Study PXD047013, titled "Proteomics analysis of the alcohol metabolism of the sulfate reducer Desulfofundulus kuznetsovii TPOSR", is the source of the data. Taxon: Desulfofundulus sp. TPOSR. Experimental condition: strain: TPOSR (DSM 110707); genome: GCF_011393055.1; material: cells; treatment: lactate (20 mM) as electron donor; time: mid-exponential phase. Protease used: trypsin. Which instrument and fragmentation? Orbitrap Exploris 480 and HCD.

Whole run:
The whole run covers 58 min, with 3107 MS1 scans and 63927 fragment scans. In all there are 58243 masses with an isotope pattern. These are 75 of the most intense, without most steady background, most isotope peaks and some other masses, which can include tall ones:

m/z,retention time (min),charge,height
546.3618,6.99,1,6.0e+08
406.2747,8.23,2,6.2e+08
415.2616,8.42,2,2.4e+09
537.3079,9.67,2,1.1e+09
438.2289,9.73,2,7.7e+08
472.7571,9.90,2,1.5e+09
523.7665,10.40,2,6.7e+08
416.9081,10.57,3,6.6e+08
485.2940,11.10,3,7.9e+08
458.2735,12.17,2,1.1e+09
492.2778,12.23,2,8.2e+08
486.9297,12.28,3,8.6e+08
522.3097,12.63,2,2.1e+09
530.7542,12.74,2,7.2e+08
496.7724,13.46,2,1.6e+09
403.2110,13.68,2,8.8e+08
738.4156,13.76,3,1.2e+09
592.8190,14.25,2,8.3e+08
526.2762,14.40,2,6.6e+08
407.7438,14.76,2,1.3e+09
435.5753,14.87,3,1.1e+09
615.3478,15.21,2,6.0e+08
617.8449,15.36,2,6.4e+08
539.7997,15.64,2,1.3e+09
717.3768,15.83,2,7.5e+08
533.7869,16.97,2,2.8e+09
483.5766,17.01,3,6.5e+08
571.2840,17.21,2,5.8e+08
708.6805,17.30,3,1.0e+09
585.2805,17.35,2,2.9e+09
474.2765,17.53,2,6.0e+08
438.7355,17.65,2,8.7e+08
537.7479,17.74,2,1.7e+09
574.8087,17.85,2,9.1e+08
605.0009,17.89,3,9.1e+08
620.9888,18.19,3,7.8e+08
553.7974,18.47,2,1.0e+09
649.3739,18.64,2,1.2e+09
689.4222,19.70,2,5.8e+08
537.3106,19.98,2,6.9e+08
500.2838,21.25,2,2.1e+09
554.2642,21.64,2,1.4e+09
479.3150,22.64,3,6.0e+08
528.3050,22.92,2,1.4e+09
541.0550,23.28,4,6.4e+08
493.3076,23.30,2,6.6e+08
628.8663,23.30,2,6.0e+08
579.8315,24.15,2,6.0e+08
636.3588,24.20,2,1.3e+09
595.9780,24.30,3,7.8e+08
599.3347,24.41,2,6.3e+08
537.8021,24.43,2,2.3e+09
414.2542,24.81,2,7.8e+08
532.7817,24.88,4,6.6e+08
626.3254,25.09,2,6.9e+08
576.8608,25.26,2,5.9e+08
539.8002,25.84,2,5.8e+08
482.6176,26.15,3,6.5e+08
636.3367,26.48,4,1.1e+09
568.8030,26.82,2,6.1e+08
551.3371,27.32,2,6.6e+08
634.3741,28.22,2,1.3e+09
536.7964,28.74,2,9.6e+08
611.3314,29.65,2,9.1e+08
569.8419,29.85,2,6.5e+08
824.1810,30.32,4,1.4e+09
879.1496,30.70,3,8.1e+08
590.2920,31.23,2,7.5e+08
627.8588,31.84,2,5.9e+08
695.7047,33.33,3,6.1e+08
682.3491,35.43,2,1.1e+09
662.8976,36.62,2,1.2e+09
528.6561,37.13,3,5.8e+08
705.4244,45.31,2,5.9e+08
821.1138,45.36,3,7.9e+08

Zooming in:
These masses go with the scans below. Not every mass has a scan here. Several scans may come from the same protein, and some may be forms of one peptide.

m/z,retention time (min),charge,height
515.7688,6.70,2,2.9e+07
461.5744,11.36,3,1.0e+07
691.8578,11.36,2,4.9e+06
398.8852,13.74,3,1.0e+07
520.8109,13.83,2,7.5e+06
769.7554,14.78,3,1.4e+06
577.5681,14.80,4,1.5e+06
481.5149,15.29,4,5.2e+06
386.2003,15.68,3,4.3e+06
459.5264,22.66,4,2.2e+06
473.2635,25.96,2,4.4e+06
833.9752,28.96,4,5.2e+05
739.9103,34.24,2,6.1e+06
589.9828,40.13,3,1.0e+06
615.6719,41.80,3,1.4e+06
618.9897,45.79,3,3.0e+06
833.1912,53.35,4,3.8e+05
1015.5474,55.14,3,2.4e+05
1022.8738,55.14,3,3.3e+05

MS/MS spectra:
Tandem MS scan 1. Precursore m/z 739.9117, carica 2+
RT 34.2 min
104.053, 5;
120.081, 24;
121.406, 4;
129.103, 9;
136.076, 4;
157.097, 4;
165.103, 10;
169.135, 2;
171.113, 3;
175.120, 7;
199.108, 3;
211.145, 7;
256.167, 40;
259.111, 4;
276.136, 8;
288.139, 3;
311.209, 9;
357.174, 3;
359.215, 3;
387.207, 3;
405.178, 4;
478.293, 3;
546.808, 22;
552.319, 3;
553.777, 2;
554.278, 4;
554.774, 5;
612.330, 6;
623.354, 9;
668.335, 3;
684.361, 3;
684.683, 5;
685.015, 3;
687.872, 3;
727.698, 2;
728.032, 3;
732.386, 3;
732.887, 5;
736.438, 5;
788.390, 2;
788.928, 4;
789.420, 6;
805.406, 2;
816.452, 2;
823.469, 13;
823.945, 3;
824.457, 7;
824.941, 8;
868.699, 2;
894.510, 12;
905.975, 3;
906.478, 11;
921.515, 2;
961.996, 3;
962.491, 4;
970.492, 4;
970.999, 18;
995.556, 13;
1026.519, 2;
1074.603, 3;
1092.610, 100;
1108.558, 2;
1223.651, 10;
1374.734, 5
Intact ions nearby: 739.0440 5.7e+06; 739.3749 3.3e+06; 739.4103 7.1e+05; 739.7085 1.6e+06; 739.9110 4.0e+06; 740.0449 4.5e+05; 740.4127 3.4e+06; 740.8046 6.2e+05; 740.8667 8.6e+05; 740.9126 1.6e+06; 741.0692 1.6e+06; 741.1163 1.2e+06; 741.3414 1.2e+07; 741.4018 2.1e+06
Best hit: VGVMPTASIAYLTR
Est. probability: 99%
Peak identities: 175.120 y1 | 552.319 y4 | 623.354 y5 | 736.438 y6 | 823.469 y7 | 894.510 y8 | 995.556 y9 | 1092.610 y10 | 546.808 y10^2 | 1223.651 y11 | 612.330 y11^2 | 157.097 b2 | 256.167 b3 | 387.207 b4 | 1074.603 y10-H2O | 129.103 a2 | 359.215 a4 | 171.113 PT-CO internal | 199.108 PT internal | 288.139 GVM internal | 104.053 M immonium | 136.076 Y immonium

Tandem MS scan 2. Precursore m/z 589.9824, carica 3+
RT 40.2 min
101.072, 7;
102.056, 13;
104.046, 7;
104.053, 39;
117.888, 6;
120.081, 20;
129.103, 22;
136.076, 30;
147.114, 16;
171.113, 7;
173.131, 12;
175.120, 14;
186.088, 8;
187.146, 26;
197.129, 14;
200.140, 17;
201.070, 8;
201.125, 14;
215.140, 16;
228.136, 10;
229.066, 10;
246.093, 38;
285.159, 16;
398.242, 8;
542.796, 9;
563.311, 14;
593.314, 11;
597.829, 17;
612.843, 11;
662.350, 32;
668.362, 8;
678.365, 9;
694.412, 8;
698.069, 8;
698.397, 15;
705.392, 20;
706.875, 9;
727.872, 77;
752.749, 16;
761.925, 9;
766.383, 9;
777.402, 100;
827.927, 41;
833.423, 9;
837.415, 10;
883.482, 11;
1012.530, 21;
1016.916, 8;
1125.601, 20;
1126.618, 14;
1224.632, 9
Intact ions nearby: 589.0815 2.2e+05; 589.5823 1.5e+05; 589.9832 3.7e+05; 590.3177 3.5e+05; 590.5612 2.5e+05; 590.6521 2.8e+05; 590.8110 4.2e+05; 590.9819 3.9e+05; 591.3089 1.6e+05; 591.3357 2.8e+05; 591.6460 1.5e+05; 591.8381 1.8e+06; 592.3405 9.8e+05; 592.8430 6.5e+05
Best hit: MNLGQVLETHLGWAAK
Est. probability: 90%
Peak identities: 147.114 y1 | 883.482 y8 | 1012.530 y9 | 1125.601 y10 | 563.311 y10^2 | 612.843 y11^2 | 705.392 y13^2 | 761.925 y14^2 | 246.093 b2 | 129.103 y1-H2O | 200.140 y2-H2O | 201.125 y2-NH3 | 668.362 y12-NH3^2 | 229.066 b2-NH3 | 285.159 NLG internal | 398.242 LGQV internal | 101.072 Q immonium | 102.056 E immonium | 104.053 M immonium

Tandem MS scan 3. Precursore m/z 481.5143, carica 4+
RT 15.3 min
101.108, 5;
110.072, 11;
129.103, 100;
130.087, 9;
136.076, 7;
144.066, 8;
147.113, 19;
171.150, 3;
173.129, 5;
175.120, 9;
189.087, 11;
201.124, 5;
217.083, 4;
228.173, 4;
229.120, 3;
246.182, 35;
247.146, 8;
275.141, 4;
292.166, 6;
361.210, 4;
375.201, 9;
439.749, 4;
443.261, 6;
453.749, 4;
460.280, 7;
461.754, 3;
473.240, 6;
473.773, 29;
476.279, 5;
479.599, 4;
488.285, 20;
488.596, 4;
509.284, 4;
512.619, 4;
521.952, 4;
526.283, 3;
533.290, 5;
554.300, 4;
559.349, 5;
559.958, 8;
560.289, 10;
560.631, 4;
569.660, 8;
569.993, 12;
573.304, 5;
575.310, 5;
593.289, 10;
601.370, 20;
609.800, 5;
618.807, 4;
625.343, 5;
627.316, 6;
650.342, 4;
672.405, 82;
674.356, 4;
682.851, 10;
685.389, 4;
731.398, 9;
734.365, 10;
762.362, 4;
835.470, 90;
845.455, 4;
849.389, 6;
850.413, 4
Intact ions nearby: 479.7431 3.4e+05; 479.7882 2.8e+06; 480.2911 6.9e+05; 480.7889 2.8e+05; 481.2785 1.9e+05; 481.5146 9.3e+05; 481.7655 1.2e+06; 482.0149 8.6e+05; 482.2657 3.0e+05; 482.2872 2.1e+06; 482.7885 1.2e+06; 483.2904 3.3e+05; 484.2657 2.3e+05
Best hit: DTSLRVPHGESGKVVDVK
Est. probability: 99%
Peak identities: 147.113 y1 | 246.182 y2 | 361.210 y3 | 460.280 y4 | 559.349 y5 | 509.284 y10^2 | 569.660 y16^3 | 217.083 b2 | 573.304 b5 | 453.749 b8^2 | 618.807 b12^2 | 682.851 b13^2 | 488.596 b14^3 | 559.958 b16^3 | 129.103 y1-H2O | 130.087 y1-NH3 | 228.173 y2-H2O | 609.800 b12-H2O^2 | 189.087 a2 | 101.108 K immonium | 110.072 H immonium | 560.289 b16^3 iso1 | 569.993 y16^3 iso1

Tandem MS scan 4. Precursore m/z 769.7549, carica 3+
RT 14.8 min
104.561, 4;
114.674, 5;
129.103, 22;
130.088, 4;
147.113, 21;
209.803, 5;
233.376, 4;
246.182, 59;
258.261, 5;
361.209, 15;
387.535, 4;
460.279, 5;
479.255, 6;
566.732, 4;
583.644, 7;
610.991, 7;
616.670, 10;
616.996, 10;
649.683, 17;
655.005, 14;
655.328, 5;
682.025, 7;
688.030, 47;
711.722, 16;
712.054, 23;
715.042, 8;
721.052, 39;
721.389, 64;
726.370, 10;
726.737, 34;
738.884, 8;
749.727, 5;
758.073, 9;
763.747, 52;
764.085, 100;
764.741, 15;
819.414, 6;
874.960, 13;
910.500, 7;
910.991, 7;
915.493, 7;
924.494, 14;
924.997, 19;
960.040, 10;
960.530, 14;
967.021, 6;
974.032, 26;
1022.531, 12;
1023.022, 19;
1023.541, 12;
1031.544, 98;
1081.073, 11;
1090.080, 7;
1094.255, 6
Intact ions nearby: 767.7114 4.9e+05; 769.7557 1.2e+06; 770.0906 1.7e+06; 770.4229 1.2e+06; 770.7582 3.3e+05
Against scan 3, the neutral mass is about 384.21 Da heavier. Shared peaks include scan 3's y1, y2, y3 and y4. Moved by the same mass, divided by the ion's charge: scan 3's b13^2 to 874.960 (b16^2 here).
Best hit: EVRDTSLRVPHGESGKVVDVK
Est. probability: 90%
Peak identities: 147.113 y1 | 246.182 y2 | 361.209 y3 | 460.279 y4 | 960.530 y9 | 726.737 y20^3 | 479.255 b8^2 | 738.884 b13^2 | 874.960 b16^2 | 924.494 b17^2 | 974.032 b18^2 | 1031.544 b19^2 | 1081.073 b20^2 | 129.103 y1-H2O | 130.088 y1-NH3 | 915.493 b17-H2O^2 | 1022.531 b19-H2O^2 | 1023.022 b19-NH3^2 | 763.747 p-H2O^3 | 764.085 p-NH3^3 | 924.997 b17^2 iso1

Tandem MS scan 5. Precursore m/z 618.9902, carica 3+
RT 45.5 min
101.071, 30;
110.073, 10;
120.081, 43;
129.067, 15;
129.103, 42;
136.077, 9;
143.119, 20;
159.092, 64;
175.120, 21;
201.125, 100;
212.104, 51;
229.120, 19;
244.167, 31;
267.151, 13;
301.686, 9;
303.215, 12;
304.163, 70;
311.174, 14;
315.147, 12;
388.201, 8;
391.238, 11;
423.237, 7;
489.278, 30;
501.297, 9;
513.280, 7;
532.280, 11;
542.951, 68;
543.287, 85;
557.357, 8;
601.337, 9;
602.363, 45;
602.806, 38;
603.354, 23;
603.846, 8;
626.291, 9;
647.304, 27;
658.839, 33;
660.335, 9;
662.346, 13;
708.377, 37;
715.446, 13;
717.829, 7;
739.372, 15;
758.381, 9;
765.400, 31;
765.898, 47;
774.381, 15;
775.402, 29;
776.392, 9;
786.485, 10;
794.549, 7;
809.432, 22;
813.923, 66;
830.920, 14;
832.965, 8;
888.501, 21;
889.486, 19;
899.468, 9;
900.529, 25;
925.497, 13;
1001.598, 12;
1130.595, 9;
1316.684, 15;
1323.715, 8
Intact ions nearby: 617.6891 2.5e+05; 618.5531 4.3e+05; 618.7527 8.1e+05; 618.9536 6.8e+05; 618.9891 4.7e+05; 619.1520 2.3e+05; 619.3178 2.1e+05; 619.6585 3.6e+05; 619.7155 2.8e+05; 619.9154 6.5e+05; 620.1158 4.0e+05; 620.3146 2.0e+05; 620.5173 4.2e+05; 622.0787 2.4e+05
Best hit: DIPNVGEEILKDLDER
Est. probability: 99%
Peak identities: 175.120 y1 | 304.163 y2 | 532.280 y4 | 647.304 y5 | 775.402 y6 | 388.201 y6^2 | 501.297 y8^2 | 1130.595 y9 | 1316.684 y11 | 658.839 y11^2 | 708.377 y12^2 | 765.400 y13^2 | 813.923 y14^2 | 542.951 y14^3 | 229.120 b2 | 662.346 b12^2 | 776.392 b14^2 | 315.147 y5-H2O^2 | 758.381 y6-NH3 | 201.125 a2 | 311.174 PNV internal | 543.287 y14^3 iso1 | 765.898 y13^2 iso1
Probably co-isolated: GAWLSTHGELPVEKTLTGVLVNAIIGEKR (5+), giving 129.067 b2 | 303.215 y2 | 489.278 y4 | 602.363 y5 | 715.446 y6 | 786.485 y7 | 900.529 y8

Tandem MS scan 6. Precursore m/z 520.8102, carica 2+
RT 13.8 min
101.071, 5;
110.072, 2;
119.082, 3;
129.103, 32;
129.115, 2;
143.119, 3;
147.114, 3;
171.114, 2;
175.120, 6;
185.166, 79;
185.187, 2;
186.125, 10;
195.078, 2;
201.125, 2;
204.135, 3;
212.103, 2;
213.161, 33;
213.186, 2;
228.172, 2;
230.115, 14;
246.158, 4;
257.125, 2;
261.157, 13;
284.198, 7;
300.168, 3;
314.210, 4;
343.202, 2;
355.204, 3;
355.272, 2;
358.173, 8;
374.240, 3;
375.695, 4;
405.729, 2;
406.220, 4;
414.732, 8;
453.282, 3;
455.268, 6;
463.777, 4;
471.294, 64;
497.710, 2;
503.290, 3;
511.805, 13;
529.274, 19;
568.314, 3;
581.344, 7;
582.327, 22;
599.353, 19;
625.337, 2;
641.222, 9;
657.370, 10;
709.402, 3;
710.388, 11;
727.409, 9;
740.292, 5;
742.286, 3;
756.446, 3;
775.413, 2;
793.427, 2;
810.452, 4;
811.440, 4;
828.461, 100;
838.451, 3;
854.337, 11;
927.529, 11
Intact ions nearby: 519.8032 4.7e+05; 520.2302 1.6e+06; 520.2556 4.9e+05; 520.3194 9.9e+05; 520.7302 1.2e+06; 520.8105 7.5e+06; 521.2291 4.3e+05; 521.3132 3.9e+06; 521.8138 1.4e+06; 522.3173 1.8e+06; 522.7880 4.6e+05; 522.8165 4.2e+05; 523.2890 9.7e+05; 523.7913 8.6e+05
Best hit: LVTQQPLGGK
Est. probability: 99%
Peak identities: 147.114 y1 | 204.135 y2 | 261.157 y3 | 374.240 y4 | 471.294 y5 | 599.353 y6 | 727.409 y7 | 828.461 y8 | 414.732 y8^2 | 927.529 y9 | 213.161 b2 | 314.210 b3 | 129.103 y1-H2O | 186.125 y2-H2O | 582.327 y6-NH3 | 710.388 y7-NH3 | 810.452 y8-H2O | 811.440 y8-NH3 | 405.729 y8-H2O^2 | 406.220 y8-NH3^2 | 455.268 y9-H2O^2 | 185.166 a2 | 511.805 p-H2O^2 | 143.119 LG-CO internal | 171.114 LG internal | 201.125 VT internal | 212.103 TQ-H2O internal | 230.115 TQ internal | 257.125 QQ internal | 358.173 TQQ internal | 101.071 Q immonium

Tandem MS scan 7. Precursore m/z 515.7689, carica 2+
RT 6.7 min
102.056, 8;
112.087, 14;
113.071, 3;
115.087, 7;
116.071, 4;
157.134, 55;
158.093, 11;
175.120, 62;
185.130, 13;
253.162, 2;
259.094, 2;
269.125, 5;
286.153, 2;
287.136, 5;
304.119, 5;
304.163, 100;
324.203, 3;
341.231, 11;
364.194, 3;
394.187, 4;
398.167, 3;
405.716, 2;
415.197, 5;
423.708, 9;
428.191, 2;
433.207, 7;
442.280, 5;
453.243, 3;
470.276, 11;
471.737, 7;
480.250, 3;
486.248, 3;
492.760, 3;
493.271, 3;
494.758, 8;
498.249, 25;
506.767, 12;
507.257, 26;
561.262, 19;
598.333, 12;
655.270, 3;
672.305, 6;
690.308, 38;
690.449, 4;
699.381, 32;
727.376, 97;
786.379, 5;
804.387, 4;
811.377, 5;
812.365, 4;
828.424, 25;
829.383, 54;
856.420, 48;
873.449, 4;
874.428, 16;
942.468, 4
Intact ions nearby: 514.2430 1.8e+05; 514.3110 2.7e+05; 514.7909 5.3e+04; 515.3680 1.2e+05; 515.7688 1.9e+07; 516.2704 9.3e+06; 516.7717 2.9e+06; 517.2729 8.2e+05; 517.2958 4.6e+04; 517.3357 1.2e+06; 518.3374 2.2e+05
Best hit: AIREQEER
Est. probability: 99%
Peak identities: 175.120 y1 | 304.163 y2 | 433.207 y3 | 561.262 y4 | 690.308 y5 | 423.708 y6^2 | 480.250 y7^2 | 185.130 b2 | 341.231 b3 | 470.276 b4 | 598.333 b5 | 727.376 b6 | 364.194 b6^2 | 856.420 b7 | 158.093 y1-NH3 | 286.153 y2-H2O | 287.136 y2-NH3 | 415.197 y3-H2O | 829.383 y6-NH3 | 942.468 y7-NH3 | 471.737 y7-NH3^2 | 324.203 b3-NH3 | 453.243 b4-NH3 | 157.134 a2 | 442.280 a4 | 699.381 a6 | 828.424 a7 | 506.767 p-H2O^2 | 507.257 p-NH3^2 | 259.094 EE internal | 102.056 E immonium | 112.087 R-NH3 immonium

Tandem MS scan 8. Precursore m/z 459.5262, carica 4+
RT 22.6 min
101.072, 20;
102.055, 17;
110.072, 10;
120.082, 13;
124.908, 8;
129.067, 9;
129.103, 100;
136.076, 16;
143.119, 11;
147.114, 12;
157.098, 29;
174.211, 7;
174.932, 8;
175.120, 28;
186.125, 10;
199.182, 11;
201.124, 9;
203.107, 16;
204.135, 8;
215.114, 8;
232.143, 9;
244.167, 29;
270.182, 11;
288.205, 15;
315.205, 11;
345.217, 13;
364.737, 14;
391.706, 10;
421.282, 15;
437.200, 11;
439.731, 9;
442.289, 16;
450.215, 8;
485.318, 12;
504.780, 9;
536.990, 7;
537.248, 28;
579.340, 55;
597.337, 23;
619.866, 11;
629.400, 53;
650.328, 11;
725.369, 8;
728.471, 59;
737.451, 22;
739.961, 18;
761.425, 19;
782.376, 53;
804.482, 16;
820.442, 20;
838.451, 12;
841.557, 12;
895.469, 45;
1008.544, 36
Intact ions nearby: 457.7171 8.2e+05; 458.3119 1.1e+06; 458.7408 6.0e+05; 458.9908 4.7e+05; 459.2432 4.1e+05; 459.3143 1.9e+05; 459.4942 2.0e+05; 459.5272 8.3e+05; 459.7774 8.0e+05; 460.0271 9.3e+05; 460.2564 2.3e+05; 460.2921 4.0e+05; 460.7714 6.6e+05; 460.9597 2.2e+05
Best hit: VGAEVRPGDILVGKVTPK
Est. probability: 99%
Peak identities: 147.114 y1 | 244.167 y2 | 345.217 y3 | 629.400 y6 | 315.205 y6^2 | 728.471 y7 | 364.737 y7^2 | 841.557 y8 | 421.282 y8^2 | 739.961 y14^2 | 804.482 y15^2 | 579.340 y17^3 | 157.098 b2 | 129.103 a2 | 101.072 GA-CO internal | 129.067 GA internal | 186.125 GK internal | 201.124 VT internal | 270.182 LVG internal | 102.055 E immonium

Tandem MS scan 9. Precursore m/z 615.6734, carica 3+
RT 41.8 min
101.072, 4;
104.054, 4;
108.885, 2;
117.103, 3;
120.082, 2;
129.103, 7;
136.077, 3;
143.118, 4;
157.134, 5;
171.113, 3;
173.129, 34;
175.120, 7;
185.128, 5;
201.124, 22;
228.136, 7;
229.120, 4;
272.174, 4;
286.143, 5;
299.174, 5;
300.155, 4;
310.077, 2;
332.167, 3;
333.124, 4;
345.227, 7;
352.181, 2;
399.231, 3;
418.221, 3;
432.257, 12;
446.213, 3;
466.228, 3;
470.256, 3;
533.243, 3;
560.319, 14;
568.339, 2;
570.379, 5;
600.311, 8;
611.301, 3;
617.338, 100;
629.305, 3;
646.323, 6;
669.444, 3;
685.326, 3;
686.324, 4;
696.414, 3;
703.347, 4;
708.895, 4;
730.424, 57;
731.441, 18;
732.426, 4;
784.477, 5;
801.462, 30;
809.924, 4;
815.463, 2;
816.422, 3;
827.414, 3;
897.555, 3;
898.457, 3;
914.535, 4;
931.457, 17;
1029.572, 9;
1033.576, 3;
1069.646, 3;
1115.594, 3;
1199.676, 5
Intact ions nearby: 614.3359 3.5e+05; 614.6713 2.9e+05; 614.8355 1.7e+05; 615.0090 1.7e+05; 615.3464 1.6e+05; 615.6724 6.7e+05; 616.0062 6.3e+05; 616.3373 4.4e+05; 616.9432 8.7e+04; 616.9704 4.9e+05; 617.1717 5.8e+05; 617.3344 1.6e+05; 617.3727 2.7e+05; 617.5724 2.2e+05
Best hit: TVMSNLGLDLALGQSGIR
Est. probability: 99%
Peak identities: 175.120 y1 | 345.227 y3 | 432.257 y4 | 560.319 y5 | 617.338 y6 | 730.424 y7 | 801.462 y8 | 914.535 y9 | 1029.572 y10 | 1199.676 y12 | 201.124 b2 | 332.167 b3 | 533.243 b5 | 646.323 b6 | 703.347 b7 | 816.422 b8 | 931.457 b9 | 1115.594 b11 | 600.311 y6-NH3 | 629.305 b6-NH3 | 685.326 b7-H2O | 686.324 b7-NH3 | 173.129 a2 | 143.118 LG-CO internal | 157.134 LA-CO internal | 171.113 LG internal | 185.128 LA internal | 228.136 NL internal | 229.120 LD internal | 286.143 GLD internal | 299.174 LGQ internal | 300.155 DLA internal | 333.124 MSN internal | 101.072 Q immonium | 104.054 M immonium

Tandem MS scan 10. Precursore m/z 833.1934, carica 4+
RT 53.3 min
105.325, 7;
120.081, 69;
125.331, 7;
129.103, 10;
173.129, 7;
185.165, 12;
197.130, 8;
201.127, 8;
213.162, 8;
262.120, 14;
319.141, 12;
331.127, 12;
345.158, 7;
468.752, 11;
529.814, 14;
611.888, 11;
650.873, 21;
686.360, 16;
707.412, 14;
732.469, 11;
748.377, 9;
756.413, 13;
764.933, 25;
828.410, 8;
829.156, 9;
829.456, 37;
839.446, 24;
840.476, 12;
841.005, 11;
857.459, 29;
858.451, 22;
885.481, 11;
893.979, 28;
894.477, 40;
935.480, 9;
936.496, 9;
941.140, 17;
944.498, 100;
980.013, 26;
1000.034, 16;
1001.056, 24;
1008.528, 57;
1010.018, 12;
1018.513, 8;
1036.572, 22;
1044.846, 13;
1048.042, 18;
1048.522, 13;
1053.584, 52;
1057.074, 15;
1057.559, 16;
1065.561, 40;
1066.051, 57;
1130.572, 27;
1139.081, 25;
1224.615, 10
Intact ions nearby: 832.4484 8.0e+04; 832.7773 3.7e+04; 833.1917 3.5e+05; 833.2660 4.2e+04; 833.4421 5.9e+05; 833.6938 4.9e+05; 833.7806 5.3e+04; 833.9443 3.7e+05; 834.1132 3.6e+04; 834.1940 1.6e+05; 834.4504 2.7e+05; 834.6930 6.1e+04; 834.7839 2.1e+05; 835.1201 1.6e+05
Best hit: no peptide assigned

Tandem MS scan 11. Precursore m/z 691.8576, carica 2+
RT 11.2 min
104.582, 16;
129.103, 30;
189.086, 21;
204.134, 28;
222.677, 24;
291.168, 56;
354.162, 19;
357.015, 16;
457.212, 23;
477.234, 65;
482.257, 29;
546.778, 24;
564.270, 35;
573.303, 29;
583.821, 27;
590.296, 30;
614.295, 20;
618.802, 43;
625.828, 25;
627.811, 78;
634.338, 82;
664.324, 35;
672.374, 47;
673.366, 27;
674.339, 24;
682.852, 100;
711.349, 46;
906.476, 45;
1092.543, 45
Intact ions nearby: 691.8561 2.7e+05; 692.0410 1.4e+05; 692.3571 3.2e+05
Best hit: DTSLRVPHGESGK
Est. probability: 99%
Peak identities: 204.134 y2 | 291.168 y3 | 477.234 y5 | 614.295 y6 | 711.349 y7 | 583.821 y11^2 | 634.338 y12^2 | 573.303 b5 | 672.374 b6 | 906.476 b8 | 482.257 b9^2 | 1092.543 b10 | 546.778 b10^2 | 590.296 b11^2 | 618.802 b12^2 | 129.103 y1-H2O | 625.828 y12-NH3^2 | 189.086 a2 | 682.852 p-H2O^2

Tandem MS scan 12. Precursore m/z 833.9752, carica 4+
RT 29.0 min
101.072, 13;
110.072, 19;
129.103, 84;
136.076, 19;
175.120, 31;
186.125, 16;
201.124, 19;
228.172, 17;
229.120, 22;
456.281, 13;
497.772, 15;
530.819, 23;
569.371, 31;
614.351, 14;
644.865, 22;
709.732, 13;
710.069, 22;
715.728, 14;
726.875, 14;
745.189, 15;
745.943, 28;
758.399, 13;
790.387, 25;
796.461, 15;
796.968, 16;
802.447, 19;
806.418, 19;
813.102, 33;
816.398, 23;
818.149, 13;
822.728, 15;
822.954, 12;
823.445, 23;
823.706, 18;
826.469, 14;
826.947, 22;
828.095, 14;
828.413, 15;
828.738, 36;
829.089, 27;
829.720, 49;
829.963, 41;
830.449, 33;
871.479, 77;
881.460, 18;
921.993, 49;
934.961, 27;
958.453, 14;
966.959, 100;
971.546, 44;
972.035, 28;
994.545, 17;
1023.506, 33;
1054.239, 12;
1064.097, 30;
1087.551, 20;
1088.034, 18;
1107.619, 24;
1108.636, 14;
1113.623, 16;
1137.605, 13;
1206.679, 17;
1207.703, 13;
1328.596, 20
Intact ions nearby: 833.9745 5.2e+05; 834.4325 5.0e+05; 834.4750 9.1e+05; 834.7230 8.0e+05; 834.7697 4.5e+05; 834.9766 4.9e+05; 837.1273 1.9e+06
Best hit: VGAEVRPGDILVGKVTPKGETELTAEERLLR
Est. probability: 90%
Peak identities: 175.120 y1 | 822.954 y14^2 | 871.479 y15^2 | 921.993 y16^2 | 971.546 y17^2 | 1064.097 y19^2 | 709.732 y19^3 | 1113.623 y20^2 | 818.149 y22^3 | 881.460 b9 | 994.545 b10 | 497.772 b10^2 | 1107.619 b11 | 1206.679 b12 | 745.943 b15^2 | 796.461 b16^2 | 129.103 a2 | 829.720 p-NH3^4 | 710.069 y19^3 iso1 | 796.968 b16^2 iso1

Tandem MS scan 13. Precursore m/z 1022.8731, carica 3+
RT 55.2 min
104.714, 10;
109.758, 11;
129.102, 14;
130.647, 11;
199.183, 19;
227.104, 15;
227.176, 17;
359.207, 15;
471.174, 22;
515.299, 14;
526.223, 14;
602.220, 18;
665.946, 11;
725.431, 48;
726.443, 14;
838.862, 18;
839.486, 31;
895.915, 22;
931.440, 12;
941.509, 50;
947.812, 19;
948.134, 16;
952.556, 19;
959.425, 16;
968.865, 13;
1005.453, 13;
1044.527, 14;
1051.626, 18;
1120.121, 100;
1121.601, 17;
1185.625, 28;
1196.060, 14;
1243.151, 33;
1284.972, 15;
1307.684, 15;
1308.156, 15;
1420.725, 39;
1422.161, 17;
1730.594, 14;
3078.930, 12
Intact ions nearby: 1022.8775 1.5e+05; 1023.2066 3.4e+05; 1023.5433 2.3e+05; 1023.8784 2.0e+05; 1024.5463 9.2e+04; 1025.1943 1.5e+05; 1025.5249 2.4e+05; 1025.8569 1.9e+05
Best hit: ILPEEDMPFLPDGTPVEIVLNPLGVPSR, carrying a sodium ion in place of a proton (+21.982 Da) at an undetermined site
Est. probability: 40%
Peak identities: 359.207 y3 | 515.299 y5 | 725.431 y7 | 839.486 y8 | 952.556 y9 | 1051.626 y10 | 941.509 y18^2 | 1120.121 y21^2 | 1185.625 y22^2 | 1243.151 y23^2 | 1307.684 y24^2 | 1420.725 y26^2 | 227.176 b2 | 199.183 a2 | 227.104 PE internal | 471.174 PEED internal | 602.220 PEEDM internal

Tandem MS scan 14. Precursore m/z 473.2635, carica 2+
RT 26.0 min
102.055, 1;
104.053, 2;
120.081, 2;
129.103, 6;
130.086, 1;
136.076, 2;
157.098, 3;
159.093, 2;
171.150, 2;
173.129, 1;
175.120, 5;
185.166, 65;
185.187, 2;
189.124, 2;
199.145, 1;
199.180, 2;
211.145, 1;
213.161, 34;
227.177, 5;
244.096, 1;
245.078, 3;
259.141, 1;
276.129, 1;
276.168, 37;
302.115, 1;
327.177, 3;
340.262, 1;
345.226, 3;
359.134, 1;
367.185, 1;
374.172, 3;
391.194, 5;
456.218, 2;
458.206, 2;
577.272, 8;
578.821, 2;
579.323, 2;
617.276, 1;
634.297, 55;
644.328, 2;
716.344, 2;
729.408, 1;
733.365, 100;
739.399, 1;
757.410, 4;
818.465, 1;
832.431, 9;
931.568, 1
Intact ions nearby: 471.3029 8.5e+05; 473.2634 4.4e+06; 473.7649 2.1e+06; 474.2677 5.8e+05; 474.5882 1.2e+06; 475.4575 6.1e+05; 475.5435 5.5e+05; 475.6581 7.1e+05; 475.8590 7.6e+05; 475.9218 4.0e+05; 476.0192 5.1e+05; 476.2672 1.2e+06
Best hit: LVVGWDTR
Est. probability: 99%
Peak identities: 175.120 y1 | 276.168 y2 | 391.194 y3 | 577.272 y4 | 634.297 y5 | 733.365 y6 | 367.185 y6^2 | 832.431 y7 | 213.161 b2 | 259.141 y2-NH3 | 374.172 y3-NH3 | 617.276 y5-NH3 | 716.344 y6-NH3 | 185.166 a2 | 129.103 VG-CO internal | 157.098 VG internal | 171.150 VV-CO internal | 199.145 VV internal | 302.115 WD internal | 359.134 GWD internal | 458.206 VGWD internal | 159.093 W immonium

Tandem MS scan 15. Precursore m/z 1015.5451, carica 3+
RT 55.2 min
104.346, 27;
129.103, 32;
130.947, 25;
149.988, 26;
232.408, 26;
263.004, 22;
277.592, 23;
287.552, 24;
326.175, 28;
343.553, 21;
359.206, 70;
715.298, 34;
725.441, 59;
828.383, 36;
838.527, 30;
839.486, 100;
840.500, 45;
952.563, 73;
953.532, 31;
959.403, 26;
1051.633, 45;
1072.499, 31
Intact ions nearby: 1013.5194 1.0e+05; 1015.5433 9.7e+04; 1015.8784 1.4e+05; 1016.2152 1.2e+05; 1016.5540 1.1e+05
Best hit: ILPEEDMPFLPDGTPVEIVLNPLGVPSR
Est. probability: 90%
Peak identities: 359.206 y3 | 725.441 y7 | 839.486 y8 | 952.563 y9 | 1051.633 y10 | 828.383 b7 | 1072.499 b9 | 326.175 LPD internal

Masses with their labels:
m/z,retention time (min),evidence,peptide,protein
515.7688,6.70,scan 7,AIREQEER,glmM
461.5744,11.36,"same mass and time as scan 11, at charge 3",DTSLRVPHGESGK,rpoB
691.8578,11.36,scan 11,DTSLRVPHGESGK,rpoB
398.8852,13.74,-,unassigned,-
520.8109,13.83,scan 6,LVTQQPLGGK,rpoB
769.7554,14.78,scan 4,EVRDTSLRVPHGESGKVVDVK,rpoB
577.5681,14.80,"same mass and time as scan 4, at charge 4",EVRDTSLRVPHGESGKVVDVK,rpoB
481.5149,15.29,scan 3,DTSLRVPHGESGKVVDVK,rpoB
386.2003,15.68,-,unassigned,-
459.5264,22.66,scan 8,VGAEVRPGDILVGKVTPK,rpoB
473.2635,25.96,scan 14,LVVGWDTR,glmM
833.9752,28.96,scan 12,VGAEVRPGDILVGKVTPKGETELTAEERLLR,rpoB
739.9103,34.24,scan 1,VGVMPTASIAYLTR,glmM
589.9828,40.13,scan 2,MNLGQVLETHLGWAAK,rpoB
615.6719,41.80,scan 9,TVMSNLGLDLALGQSGIR,glmM
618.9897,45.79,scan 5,DIPNVGEEILKDLDER,rpoB
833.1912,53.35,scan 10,unassigned,-
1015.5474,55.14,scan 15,ILPEEDMPFLPDGTPVEIVLNPLGVPSR,rpoB
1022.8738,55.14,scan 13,"ILPEEDMPFLPDGTPVEIVLNPLGVPSR plus a sodium ion in place of a proton (+21.982 Da), site not determined (only a guess)","rpoB, if the peptide is right"

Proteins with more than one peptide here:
- Scans 1, 7, 9 and 14: 4 peptides of Phosphoglucosamine mutase (glmM, A0A1M6E4G1, Desulfofundulus thermosubterraneus). These scans cover residues 51-58, 82-95, 290-307 and 400-407 of its 453 residues.
- Scans 2, 3, 4, 5, 6, 8, 11, 12 and 15: 9 peptides of DNA-directed RNA polymerase subunit beta (rpoB, A0A1M6LZP6, Desulfofundulus thermosubterraneus). These scans cover residues 740-755, 760-790, 799-819, 866-909 and 986-995 of its 1151 residues. Scan 13 may belong here too.